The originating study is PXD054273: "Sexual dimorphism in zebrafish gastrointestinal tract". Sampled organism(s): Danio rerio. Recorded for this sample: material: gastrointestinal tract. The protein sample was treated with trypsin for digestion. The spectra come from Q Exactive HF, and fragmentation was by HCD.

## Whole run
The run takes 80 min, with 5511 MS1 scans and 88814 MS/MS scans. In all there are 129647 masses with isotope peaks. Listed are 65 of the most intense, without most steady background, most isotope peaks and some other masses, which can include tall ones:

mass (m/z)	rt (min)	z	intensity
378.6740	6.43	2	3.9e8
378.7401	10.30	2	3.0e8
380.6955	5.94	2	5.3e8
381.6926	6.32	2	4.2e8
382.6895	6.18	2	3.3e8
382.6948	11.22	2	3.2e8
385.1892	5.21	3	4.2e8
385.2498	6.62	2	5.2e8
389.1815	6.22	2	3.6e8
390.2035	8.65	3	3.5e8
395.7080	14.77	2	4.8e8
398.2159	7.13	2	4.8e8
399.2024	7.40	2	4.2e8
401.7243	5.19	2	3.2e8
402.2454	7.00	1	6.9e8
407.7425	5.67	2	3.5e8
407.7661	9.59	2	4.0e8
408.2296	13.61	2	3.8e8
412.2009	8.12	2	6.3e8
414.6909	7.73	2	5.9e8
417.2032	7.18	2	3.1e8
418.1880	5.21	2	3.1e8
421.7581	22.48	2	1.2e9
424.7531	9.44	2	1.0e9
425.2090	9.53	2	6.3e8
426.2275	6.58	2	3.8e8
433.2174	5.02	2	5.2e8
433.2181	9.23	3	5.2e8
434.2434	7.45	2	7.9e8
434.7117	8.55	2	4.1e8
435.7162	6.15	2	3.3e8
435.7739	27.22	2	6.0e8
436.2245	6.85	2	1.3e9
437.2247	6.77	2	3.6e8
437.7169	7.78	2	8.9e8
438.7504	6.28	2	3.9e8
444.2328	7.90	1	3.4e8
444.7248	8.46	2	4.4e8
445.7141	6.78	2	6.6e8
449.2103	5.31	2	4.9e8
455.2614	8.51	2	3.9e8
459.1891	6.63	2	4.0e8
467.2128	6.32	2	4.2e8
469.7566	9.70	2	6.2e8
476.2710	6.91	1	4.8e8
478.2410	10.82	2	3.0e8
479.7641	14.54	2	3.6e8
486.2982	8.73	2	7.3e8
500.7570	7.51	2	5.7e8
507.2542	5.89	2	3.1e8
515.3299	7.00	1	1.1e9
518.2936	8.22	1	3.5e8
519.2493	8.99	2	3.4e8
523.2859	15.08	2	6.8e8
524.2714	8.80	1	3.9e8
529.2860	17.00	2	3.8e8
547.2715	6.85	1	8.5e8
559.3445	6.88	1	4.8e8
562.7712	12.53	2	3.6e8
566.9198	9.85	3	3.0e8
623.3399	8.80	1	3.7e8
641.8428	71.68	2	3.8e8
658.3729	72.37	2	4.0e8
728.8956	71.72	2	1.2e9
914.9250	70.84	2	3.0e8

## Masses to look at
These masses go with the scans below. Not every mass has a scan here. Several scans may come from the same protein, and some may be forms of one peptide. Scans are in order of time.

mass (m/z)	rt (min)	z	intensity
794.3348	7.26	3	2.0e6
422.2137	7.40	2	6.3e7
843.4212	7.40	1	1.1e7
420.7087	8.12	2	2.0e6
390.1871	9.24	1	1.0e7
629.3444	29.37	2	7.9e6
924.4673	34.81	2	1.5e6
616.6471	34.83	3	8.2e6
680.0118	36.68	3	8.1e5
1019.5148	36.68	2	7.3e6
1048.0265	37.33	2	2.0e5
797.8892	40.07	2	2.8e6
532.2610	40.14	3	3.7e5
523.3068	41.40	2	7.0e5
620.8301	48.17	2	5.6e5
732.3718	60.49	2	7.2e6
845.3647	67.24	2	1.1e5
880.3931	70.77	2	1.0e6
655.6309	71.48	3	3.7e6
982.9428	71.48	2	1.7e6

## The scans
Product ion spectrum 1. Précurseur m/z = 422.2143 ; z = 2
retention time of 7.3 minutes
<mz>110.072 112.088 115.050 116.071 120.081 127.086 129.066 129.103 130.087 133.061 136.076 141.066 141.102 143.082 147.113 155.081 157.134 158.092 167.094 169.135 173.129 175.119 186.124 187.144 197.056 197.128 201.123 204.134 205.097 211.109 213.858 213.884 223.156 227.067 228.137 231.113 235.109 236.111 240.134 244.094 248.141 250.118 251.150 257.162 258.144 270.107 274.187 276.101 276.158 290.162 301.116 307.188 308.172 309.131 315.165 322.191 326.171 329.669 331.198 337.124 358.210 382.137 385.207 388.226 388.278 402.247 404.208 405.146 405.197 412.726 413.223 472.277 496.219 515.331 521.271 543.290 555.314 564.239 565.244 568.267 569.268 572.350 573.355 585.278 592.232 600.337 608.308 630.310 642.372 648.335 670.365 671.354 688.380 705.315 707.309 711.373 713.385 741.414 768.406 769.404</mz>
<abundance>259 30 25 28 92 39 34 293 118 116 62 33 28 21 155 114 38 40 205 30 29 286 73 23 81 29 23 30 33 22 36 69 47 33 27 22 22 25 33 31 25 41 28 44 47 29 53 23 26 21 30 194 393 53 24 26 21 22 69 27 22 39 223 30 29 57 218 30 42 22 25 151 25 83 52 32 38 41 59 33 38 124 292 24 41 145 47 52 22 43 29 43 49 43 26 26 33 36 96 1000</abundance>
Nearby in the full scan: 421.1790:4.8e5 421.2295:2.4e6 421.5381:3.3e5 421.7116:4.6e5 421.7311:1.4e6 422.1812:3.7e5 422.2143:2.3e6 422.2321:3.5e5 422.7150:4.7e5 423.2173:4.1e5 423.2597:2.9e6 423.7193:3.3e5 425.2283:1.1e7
Labelled peaks:
147.113	y_1
276.158	y_2
472.277	y_4
600.337	y_6
244.094	b_2
301.116	b_3
129.103	y_1-H2O
130.087	y_1-NH3
258.144	y_2-H2O
711.373	y_7-NH3
227.067	b_2-NH3
Sequence: DQGAPVEK
Probability correct: 90%
Alternative assignments: none in contention

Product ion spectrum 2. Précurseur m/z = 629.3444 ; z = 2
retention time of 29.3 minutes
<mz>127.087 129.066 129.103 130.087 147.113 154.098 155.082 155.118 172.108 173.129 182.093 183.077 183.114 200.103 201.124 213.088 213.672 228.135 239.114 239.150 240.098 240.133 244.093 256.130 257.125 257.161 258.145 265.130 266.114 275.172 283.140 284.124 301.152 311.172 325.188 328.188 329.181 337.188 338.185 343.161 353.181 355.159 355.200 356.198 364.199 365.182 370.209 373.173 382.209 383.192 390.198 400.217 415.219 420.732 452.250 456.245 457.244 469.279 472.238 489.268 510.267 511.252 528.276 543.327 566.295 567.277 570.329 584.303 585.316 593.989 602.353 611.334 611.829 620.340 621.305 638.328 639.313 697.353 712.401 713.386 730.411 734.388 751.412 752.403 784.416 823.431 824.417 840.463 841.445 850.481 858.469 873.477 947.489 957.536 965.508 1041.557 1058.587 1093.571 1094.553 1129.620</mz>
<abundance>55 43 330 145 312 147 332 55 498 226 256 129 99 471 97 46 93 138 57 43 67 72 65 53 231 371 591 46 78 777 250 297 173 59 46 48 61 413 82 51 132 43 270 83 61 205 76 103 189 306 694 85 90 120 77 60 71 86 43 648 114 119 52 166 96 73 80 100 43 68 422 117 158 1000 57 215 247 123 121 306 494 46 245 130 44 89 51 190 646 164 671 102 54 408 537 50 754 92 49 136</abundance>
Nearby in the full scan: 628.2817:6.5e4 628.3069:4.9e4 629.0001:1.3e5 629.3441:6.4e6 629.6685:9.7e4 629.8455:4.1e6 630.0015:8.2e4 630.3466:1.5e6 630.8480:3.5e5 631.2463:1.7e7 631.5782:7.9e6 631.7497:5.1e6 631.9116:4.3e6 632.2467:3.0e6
Labelled peaks:
147.113	y_1
275.172	y_2
390.198	y_3
489.268	y_4
602.353	y_5
730.411	y_6
858.469	y_7
957.536	y_8
1058.587	y_9
1129.620	y_10
200.103	b_2
301.152	b_3
400.217	b_4
528.276	b_5
129.103	y_1-H2O
130.087	y_1-NH3
257.161	y_2-H2O
258.145	y_2-NH3
373.173	y_3-NH3
472.238	y_4-NH3
712.401	y_6-H2O
713.386	y_6-NH3
840.463	y_7-H2O
841.445	y_7-NH3
420.732	y_7-H2O++
1041.557	y_9-NH3
182.093	b_2-H2O
183.077	b_2-NH3
283.140	b_3-H2O
284.124	b_3-NH3
382.209	b_4-H2O
383.192	b_4-NH3
510.267	b_5-H2O
511.252	b_5-NH3
638.328	b_6-H2O
639.313	b_6-NH3
751.412	b_7-H2O
850.481	b_8-H2O
965.508	b_9-H2O
1093.571	b_10-H2O
1094.553	b_10-NH3
172.108	a_2
620.340	prec-H2O++
173.129	internal TV-CO
183.114	internal TV-H2O
201.124	internal TV
228.135	internal VQ
244.093	internal DQ
257.125	internal QQ
311.172	internal TVQ-H2O
328.188	internal IVD
329.181	internal TVQ
343.161	internal VDQ
370.209	internal QQI
456.245	internal QIVD
457.244	internal TVQQ
469.279	internal VQQI
Sequence: QATVQQIVDQK
Probability correct: 99%
Alternative assignments: none in contention

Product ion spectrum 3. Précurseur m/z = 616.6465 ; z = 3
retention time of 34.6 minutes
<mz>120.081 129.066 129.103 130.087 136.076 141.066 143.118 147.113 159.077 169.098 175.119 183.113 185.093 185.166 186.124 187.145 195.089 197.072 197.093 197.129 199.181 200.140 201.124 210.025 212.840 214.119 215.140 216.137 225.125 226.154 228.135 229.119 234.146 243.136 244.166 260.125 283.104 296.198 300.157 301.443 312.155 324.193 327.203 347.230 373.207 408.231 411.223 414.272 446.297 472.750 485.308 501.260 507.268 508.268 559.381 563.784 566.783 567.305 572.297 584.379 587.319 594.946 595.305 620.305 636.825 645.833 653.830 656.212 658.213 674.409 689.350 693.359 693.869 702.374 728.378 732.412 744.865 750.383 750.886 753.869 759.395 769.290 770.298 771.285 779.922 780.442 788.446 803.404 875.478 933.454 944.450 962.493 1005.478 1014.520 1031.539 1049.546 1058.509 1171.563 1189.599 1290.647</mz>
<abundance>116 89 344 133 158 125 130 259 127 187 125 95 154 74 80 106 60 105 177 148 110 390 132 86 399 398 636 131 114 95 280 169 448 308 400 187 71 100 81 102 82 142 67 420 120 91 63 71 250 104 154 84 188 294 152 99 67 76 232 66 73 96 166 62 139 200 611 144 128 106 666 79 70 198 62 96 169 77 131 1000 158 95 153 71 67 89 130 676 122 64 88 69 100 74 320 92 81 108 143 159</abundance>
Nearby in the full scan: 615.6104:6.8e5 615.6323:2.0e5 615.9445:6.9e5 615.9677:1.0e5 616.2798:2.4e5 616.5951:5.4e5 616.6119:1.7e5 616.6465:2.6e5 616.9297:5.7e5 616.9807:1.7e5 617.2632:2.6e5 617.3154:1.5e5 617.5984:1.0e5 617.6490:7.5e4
Labelled peaks:
175.119	y_1
408.231	y_8++
472.750	y_9++
508.268	y_10++
572.297	y_11++
653.830	y_12++
689.350	y_13++
753.869	y_14++
803.404	y_15++
243.136	b_2
563.784	y_11-NH3++
744.865	y_14-H2O++
225.125	b_2-H2O
324.193	b_3-H2O
215.140	a_2
300.157	internal VEA
136.076	imm. Y
Sequence: ELVEAYQAESAATGRPR
Probability correct: 99%
Alternative assignments: none in contention

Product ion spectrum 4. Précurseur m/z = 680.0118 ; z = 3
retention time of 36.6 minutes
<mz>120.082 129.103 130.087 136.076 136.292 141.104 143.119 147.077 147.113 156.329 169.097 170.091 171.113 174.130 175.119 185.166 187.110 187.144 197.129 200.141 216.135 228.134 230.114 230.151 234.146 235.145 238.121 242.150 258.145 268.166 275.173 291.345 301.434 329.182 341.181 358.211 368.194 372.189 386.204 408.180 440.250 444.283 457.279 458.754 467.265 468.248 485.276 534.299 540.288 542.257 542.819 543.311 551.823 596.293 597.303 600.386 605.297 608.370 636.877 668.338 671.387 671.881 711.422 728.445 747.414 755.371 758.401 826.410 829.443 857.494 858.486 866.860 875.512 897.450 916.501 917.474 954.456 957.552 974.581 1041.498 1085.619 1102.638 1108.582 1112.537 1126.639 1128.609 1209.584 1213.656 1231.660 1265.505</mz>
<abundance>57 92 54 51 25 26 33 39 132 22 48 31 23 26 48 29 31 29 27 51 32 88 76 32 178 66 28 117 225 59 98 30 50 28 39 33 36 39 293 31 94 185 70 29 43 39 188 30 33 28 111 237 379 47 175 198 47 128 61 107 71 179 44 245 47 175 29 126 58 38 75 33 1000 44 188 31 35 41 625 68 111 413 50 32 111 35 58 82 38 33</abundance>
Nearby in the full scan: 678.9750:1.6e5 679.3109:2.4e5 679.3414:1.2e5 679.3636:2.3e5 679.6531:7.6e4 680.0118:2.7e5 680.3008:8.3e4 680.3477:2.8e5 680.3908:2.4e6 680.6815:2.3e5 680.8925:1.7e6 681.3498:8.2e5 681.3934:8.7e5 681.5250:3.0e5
Labelled peaks:
175.119	y_1
597.303	y_5
668.338	y_6
755.371	y_7
826.410	y_8
897.450	y_9
954.456	y_10
1041.498	y_11
1112.537	y_12
1209.584	y_13
605.297	y_13++
758.401	b_9
829.443	b_10
596.293	y_13-H2O++
341.181	b_4-H2O
440.250	b_5-H2O
136.076	imm. Y
Sequence: LSSAVSGVGAPASGAASAGTYTR
Probability correct: 90%
Alternative assignments: none in contention
Likely also present: SGIQVFQRPLSK/2 at m/z 680.39, with y_1 147.113, y_2 234.146, b_3 258.145, b_4 386.204, y_4 444.283, b_5 485.276, y_5 600.386, y_6 728.445, y_7 875.512, b_8 916.501, y_8 974.581, y_9 1102.638, b_10 1126.639

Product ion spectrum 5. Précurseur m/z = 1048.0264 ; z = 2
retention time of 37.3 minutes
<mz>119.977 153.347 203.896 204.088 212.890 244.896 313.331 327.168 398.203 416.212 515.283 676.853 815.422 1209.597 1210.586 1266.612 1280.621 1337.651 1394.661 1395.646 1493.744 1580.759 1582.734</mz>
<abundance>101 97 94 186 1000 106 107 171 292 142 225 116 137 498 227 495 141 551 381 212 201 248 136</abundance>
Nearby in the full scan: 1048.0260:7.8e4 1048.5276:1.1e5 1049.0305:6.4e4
Labelled peaks:
1209.597	y_13
1280.621	y_14
1337.651	y_15
1493.744	y_17
1580.759	y_18
416.212	b_4
515.283	b_5
815.422	b_9
327.168	b_3-H2O
398.203	b_4-H2O
Sequence: (cam)-LSSAVSGVGAPASGAASAGTYTR
Probability correct: 40%
Alternative assignments: none in contention

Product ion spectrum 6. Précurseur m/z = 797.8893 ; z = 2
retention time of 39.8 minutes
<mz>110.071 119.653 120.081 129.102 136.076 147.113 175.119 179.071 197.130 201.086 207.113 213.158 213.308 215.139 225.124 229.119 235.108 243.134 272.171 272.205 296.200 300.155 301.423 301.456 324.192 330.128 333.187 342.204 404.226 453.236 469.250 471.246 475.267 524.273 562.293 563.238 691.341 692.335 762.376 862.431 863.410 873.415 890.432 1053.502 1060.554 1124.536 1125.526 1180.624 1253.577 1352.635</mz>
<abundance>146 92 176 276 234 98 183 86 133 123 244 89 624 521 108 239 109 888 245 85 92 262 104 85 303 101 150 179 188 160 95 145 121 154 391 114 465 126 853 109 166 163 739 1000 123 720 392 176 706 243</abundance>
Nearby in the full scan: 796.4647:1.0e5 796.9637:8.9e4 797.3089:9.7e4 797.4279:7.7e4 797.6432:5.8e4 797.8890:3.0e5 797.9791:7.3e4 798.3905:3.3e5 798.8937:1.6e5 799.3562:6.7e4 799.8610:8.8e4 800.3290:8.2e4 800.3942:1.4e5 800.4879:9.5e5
Labelled peaks:
175.119	y_1
333.187	y_3
404.226	y_4
475.267	y_5
562.293	y_6
691.341	y_7
762.376	y_8
890.432	y_9
1053.502	y_10
1124.536	y_11
1253.577	y_12
1352.635	y_13
243.134	b_2
342.204	b_3
471.246	b_4
873.415	y_9-NH3
225.124	b_2-H2O
324.192	b_3-H2O
453.236	b_4-H2O
524.273	b_5-H2O
215.139	a_2
201.086	internal EA
207.113	internal AY-CO
213.158	internal LV
229.119	internal VE
235.108	internal AY
300.155	internal VEA
136.076	imm. Y
Sequence: ELVEAYQAESAATGR
Probability correct: 99%
Alternative assignments: none in contention

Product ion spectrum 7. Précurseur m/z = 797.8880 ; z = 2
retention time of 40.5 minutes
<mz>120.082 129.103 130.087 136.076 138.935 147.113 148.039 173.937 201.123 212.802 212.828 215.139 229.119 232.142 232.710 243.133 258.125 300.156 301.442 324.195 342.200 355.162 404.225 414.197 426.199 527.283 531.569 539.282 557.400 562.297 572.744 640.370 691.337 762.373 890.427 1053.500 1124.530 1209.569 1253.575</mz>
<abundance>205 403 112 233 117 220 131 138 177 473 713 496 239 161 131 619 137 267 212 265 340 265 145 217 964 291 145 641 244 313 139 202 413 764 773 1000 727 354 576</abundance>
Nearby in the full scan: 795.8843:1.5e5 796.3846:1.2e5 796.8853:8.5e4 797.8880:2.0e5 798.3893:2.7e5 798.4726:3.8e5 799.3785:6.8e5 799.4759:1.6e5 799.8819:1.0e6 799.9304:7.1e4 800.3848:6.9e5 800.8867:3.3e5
The same precursor as scan 6. The peaks in common include scan 6's y_4, y_6, y_7, y_8, y_9, y_10, y_11 and y_12.
Labelled peaks:
232.142	y_2
404.225	y_4
562.297	y_6
691.337	y_7
762.373	y_8
890.427	y_9
1053.500	y_10
1124.530	y_11
1253.575	y_12
243.133	b_2
342.200	b_3
324.195	b_3-H2O
215.139	a_2
201.123	internal VE-CO
229.119	internal VE
300.156	internal VEA
136.076	imm. Y
Sequence: ELVEAYQAESAATGR
Probability correct: 99%
Alternative assignments: none in contention

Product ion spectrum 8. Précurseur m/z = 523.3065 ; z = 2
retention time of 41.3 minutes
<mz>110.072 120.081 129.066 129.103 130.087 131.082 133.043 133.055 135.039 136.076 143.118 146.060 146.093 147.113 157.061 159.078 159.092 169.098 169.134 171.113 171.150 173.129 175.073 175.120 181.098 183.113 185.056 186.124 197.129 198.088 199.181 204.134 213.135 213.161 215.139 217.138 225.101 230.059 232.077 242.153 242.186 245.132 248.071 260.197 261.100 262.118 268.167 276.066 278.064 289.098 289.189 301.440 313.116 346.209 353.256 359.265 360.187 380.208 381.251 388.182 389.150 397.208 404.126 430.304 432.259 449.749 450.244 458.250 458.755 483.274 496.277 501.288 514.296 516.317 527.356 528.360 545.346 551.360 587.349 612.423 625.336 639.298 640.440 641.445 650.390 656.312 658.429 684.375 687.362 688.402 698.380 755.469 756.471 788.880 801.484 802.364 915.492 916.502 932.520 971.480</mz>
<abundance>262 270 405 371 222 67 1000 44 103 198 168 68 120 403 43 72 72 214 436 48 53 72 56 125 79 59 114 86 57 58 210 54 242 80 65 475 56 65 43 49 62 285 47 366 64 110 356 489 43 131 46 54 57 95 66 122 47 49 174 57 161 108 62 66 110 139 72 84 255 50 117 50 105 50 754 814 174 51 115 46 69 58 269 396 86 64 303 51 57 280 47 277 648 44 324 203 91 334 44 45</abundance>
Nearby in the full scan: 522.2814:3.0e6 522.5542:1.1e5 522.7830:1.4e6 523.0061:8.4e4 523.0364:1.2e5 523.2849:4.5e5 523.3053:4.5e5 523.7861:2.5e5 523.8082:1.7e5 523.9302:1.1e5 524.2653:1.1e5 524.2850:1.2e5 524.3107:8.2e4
Labelled peaks:
147.113	y_1
204.134	y_2
346.209	y_4
516.317	y_6
587.349	y_7
688.402	y_8
801.484	y_9
932.520	y_10
245.132	b_2
129.103	y_1-H2O
130.087	y_1-NH3
186.124	y_2-H2O
915.492	y_10-NH3
458.250	y_10-NH3++
217.138	a_2
514.296	prec-H2O++
Sequence: LMLTAAVAAGK
Probability correct: 99%
Alternative assignments: none in contention
Likely also present: GAC(cam)DLPAVLK/2 at m/z 522.28, with b_2 129.066, y_2 260.197, b_3 289.098, y_3 359.265, b_4 404.126, y_4 430.304, y_5 527.356, y_6 640.440, y_7 755.469

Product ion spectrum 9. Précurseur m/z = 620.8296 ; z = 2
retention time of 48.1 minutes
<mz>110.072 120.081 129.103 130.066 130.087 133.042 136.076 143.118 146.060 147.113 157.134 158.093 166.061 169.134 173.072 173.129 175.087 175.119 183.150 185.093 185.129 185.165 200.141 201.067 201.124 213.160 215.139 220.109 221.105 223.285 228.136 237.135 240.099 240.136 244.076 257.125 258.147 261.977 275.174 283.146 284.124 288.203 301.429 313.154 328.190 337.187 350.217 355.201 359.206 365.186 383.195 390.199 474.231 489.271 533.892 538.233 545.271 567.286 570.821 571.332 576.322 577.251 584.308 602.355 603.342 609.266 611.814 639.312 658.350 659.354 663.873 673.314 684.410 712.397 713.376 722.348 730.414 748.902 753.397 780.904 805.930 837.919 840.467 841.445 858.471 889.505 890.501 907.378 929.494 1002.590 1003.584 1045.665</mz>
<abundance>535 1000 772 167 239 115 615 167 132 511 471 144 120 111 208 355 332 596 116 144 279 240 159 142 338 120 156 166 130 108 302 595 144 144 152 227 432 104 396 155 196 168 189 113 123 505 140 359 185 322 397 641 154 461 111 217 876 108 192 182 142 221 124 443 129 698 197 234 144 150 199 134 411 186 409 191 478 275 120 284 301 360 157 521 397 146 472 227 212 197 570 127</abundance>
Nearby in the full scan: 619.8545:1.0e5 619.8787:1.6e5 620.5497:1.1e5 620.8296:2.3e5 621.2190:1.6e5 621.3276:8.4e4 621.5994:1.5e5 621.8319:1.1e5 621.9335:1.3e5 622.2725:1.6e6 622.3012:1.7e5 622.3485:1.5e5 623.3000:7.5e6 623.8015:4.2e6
Against scan 2, this peptide measures about 17.03 Da lighter. Shared peaks include scan 2's y_1, y_2, y_3, y_4, y_5, y_6 and y_7. Moved by the same mass: that scan's b_3 to 284.124, b_4 to 383.195.
Labelled peaks:
147.113	y_1
275.174	y_2
390.199	y_3
489.271	y_4
602.355	y_5
730.414	y_6
858.471	y_7
284.124	b_3
383.195	b_4
639.312	b_6
129.103	y_1-H2O
130.087	y_1-NH3
258.147	y_2-NH3
712.397	y_6-H2O
713.376	y_6-NH3
840.467	y_7-H2O
841.445	y_7-NH3
365.186	b_4-H2O
355.201	a_4
328.190	internal IVD
Sequence: (pyro)-QATVQQIVDQK
Probability correct: 99%
Alternative assignments: none in contention

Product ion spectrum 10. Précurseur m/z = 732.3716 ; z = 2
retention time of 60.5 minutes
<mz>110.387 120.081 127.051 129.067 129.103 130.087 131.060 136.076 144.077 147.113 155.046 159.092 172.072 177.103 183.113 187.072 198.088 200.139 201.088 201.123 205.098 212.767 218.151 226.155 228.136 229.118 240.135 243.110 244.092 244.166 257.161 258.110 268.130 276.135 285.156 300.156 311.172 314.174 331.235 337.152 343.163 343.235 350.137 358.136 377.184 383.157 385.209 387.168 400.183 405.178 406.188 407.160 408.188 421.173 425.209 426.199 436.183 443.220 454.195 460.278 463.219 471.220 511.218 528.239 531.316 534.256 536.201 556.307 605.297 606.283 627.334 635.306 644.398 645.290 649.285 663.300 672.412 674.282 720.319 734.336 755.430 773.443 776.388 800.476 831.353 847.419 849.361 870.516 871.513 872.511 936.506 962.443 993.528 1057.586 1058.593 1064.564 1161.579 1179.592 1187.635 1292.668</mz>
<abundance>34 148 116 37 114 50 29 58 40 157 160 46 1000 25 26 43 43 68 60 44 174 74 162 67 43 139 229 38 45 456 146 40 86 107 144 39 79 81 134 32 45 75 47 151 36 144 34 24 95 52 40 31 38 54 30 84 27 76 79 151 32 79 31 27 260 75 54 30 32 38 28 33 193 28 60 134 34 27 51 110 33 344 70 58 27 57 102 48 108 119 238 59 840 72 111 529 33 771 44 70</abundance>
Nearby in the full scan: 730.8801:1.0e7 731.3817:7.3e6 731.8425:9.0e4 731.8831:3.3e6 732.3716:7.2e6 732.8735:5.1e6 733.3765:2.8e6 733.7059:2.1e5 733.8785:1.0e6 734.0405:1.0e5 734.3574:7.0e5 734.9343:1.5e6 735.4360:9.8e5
Labelled peaks:
147.113	y_1
218.151	y_2
331.235	y_3
460.278	y_4
531.316	y_5
644.398	y_6
773.443	y_7
936.506	y_8
993.528	y_9
1064.564	y_10
1179.592	y_11
1292.668	y_12
172.072	b_2
285.156	b_3
400.183	b_4
471.220	b_5
528.239	b_6
129.103	y_1-H2O
130.087	y_1-NH3
200.139	y_2-H2O
201.123	y_2-NH3
755.430	y_7-H2O
1161.579	y_11-H2O
155.046	b_2-NH3
268.130	b_3-NH3
383.157	b_4-NH3
454.195	b_5-NH3
511.218	b_6-NH3
674.282	b_7-NH3
144.077	a_2
257.161	a_3
129.067	internal AG
187.072	internal DA
201.088	internal AE
228.136	internal NI
229.118	internal ID
244.092	internal DAG
300.156	internal IDA
314.174	internal EIA
343.163	internal NID
350.137	internal GYE
385.209	internal AEIA
421.173	internal AGYE
463.219	internal GYEI
136.076	imm. Y
Sequence: GNIDAGYEIAEIAK
Probability correct: 99%
Alternative assignments: none in contention

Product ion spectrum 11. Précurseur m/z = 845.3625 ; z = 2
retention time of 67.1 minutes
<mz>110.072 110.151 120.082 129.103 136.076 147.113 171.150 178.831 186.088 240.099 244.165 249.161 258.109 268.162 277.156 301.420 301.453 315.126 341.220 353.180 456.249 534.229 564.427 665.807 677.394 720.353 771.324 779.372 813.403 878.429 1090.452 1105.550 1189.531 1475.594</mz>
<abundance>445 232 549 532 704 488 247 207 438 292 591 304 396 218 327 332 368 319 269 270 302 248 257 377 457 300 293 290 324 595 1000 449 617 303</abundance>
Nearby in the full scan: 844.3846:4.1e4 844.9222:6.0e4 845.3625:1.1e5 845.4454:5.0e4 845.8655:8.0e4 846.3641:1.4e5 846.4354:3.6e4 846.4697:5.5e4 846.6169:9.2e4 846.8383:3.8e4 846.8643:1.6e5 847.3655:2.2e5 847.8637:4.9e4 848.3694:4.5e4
Labelled peaks:
147.113	y_1
771.324	y_6
1090.452	y_9
1189.531	y_10
186.088	b_2
315.126	b_3
129.103	y_1-H2O
120.082	imm. F
136.076	imm. Y
Sequence: GQEWVGFDNMESYK
Probability correct: 90%
Alternative assignments: none in contention

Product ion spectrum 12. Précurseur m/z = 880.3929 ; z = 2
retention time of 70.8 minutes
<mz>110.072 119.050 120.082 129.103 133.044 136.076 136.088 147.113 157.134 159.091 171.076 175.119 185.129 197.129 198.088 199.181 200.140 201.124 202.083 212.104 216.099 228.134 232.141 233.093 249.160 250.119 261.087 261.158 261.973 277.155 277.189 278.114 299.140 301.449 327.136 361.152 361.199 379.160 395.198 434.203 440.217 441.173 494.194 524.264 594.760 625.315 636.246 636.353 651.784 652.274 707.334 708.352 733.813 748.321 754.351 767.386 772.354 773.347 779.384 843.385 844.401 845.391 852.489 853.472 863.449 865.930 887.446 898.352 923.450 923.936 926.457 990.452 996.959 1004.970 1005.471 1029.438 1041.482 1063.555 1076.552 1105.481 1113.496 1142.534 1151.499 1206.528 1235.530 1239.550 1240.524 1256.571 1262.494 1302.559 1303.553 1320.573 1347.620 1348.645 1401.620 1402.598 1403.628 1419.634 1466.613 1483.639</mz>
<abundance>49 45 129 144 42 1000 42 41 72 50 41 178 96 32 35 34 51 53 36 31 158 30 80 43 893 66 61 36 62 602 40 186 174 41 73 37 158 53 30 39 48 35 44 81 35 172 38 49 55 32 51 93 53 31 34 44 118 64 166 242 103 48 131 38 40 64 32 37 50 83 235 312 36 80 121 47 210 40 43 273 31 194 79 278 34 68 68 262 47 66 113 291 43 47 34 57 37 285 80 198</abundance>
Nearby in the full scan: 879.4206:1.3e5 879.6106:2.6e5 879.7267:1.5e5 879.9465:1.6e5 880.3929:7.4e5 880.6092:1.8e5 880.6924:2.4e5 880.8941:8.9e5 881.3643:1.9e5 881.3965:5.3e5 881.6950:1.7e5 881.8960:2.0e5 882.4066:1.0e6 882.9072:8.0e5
Labelled peaks:
175.119	y_1
361.199	y_2
524.264	y_3
625.315	y_4
772.354	y_5
843.385	y_6
990.452	y_7
1105.481	y_8
1206.528	y_9
1320.573	y_10
1483.639	y_11
277.155	b_2
440.217	b_3
708.352	y_5-CH4SO
779.384	y_6-CH4SO
926.457	y_7-CH4SO
1041.482	y_8-CH4SO
1142.534	y_9-CH4SO
594.760	y_9-H2O++
1256.571	y_10-CH4SO
1302.559	y_10-H2O
1303.553	y_10-NH3
651.784	y_10-H2O++
652.274	y_10-NH3++
1419.634	y_11-CH4SO
1466.613	y_11-NH3
733.813	y_11-NH3++
249.160	a_2
198.088	internal NT-H2O
216.099	internal NT
250.119	internal YN-CO
278.114	internal YN
299.140	internal YY-CO
327.136	internal YY
361.152	internal YNT-H2O
379.160	internal YNT
494.194	internal YNTD
120.082	imm. F
136.076	imm. Y
159.091	imm. W
Sequence: IYYNTDFAM(ox)TYWR
Probability correct: 99%
Alternative assignments: none in contention

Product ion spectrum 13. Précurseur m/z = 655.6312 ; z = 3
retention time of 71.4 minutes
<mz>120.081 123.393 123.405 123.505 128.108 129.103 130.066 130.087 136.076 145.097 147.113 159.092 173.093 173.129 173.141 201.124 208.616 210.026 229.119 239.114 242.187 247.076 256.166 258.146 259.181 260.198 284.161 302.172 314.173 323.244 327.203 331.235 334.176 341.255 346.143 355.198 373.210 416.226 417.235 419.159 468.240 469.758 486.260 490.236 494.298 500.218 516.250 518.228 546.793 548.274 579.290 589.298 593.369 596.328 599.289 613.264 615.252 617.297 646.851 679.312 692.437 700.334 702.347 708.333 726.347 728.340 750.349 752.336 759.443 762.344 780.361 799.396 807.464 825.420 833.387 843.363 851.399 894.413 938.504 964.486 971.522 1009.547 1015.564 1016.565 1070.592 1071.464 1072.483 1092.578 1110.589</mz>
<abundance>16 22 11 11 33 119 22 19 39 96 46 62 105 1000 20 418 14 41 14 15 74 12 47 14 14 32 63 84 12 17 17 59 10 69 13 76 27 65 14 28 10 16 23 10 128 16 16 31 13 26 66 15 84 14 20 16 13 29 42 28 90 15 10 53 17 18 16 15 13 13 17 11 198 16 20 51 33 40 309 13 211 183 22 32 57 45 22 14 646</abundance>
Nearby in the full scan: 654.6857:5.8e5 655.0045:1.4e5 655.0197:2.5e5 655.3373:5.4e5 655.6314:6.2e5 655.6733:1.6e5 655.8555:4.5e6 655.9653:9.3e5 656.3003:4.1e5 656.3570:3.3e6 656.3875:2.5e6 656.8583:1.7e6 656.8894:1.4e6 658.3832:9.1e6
Labelled peaks:
416.226	y_4
208.616	y_4++
579.290	y_5
708.333	y_6
894.413	y_7
239.114	b_2
615.252	b_6
728.340	b_7
843.363	b_8
120.081	imm. F
136.076	imm. Y
159.092	imm. W
Sequence: THGFDGLDLDWEYPGSR
Probability correct: 90%
Alternative assignments: none in contention
Likely also present: TVTAMDVVYALK/2 at m/z 655.86, with y_1 147.113, b_2 201.124, y_2 260.198, b_3 302.172, y_3 331.235, b_4 373.210, y_4 494.298, y_5 593.369, y_6 692.437, y_7 807.464, y_8 938.504, y_9 1009.547, y_10 1110.589

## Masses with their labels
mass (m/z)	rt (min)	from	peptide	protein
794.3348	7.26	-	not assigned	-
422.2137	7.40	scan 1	DQGAPVEK	chia.6
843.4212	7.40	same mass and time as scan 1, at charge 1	DQGAPVEK	chia.6
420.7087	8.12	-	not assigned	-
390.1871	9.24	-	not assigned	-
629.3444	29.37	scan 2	QATVQQIVDQK	chia.6
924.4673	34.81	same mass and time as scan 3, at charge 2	ELVEAYQAESAATGRPR	chia.6
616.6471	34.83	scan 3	ELVEAYQAESAATGRPR	chia.6
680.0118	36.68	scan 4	LSSAVSGVGAPASGAASAGTYTR	chia.6
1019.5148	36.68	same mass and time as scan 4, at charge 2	LSSAVSGVGAPASGAASAGTYTR	chia.6
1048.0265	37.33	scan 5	(cam)-LSSAVSGVGAPASGAASAGTYTR (only a guess)	chia.6, if the peptide is right
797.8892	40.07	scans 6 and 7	ELVEAYQAESAATGR	chia.6
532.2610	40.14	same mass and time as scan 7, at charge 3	ELVEAYQAESAATGR	chia.6
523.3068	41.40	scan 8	LMLTAAVAAGK	chia.6
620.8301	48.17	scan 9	(pyro)-QATVQQIVDQK	chia.6
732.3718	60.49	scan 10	GNIDAGYEIAEIAK	chia.6
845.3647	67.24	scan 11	GQEWVGFDNMESYK	chia.6
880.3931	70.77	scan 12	IYYNTDFAM(ox)TYWR	chia.6
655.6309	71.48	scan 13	THGFDGLDLDWEYPGSR	chia.6
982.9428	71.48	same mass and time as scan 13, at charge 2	THGFDGLDLDWEYPGSR	chia.6

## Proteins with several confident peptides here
- Scans 1, 2, 3, 4, 6, 7, 8, 9, 10, 11, 12 and 13: 10 peptides of chitinase (chia.6, F1QJL0). These scans cover residues 129-145, 161-202, 239-259, 273-295, 311-321 and 328-341 of its 480 residues. Scan 5 may belong here too.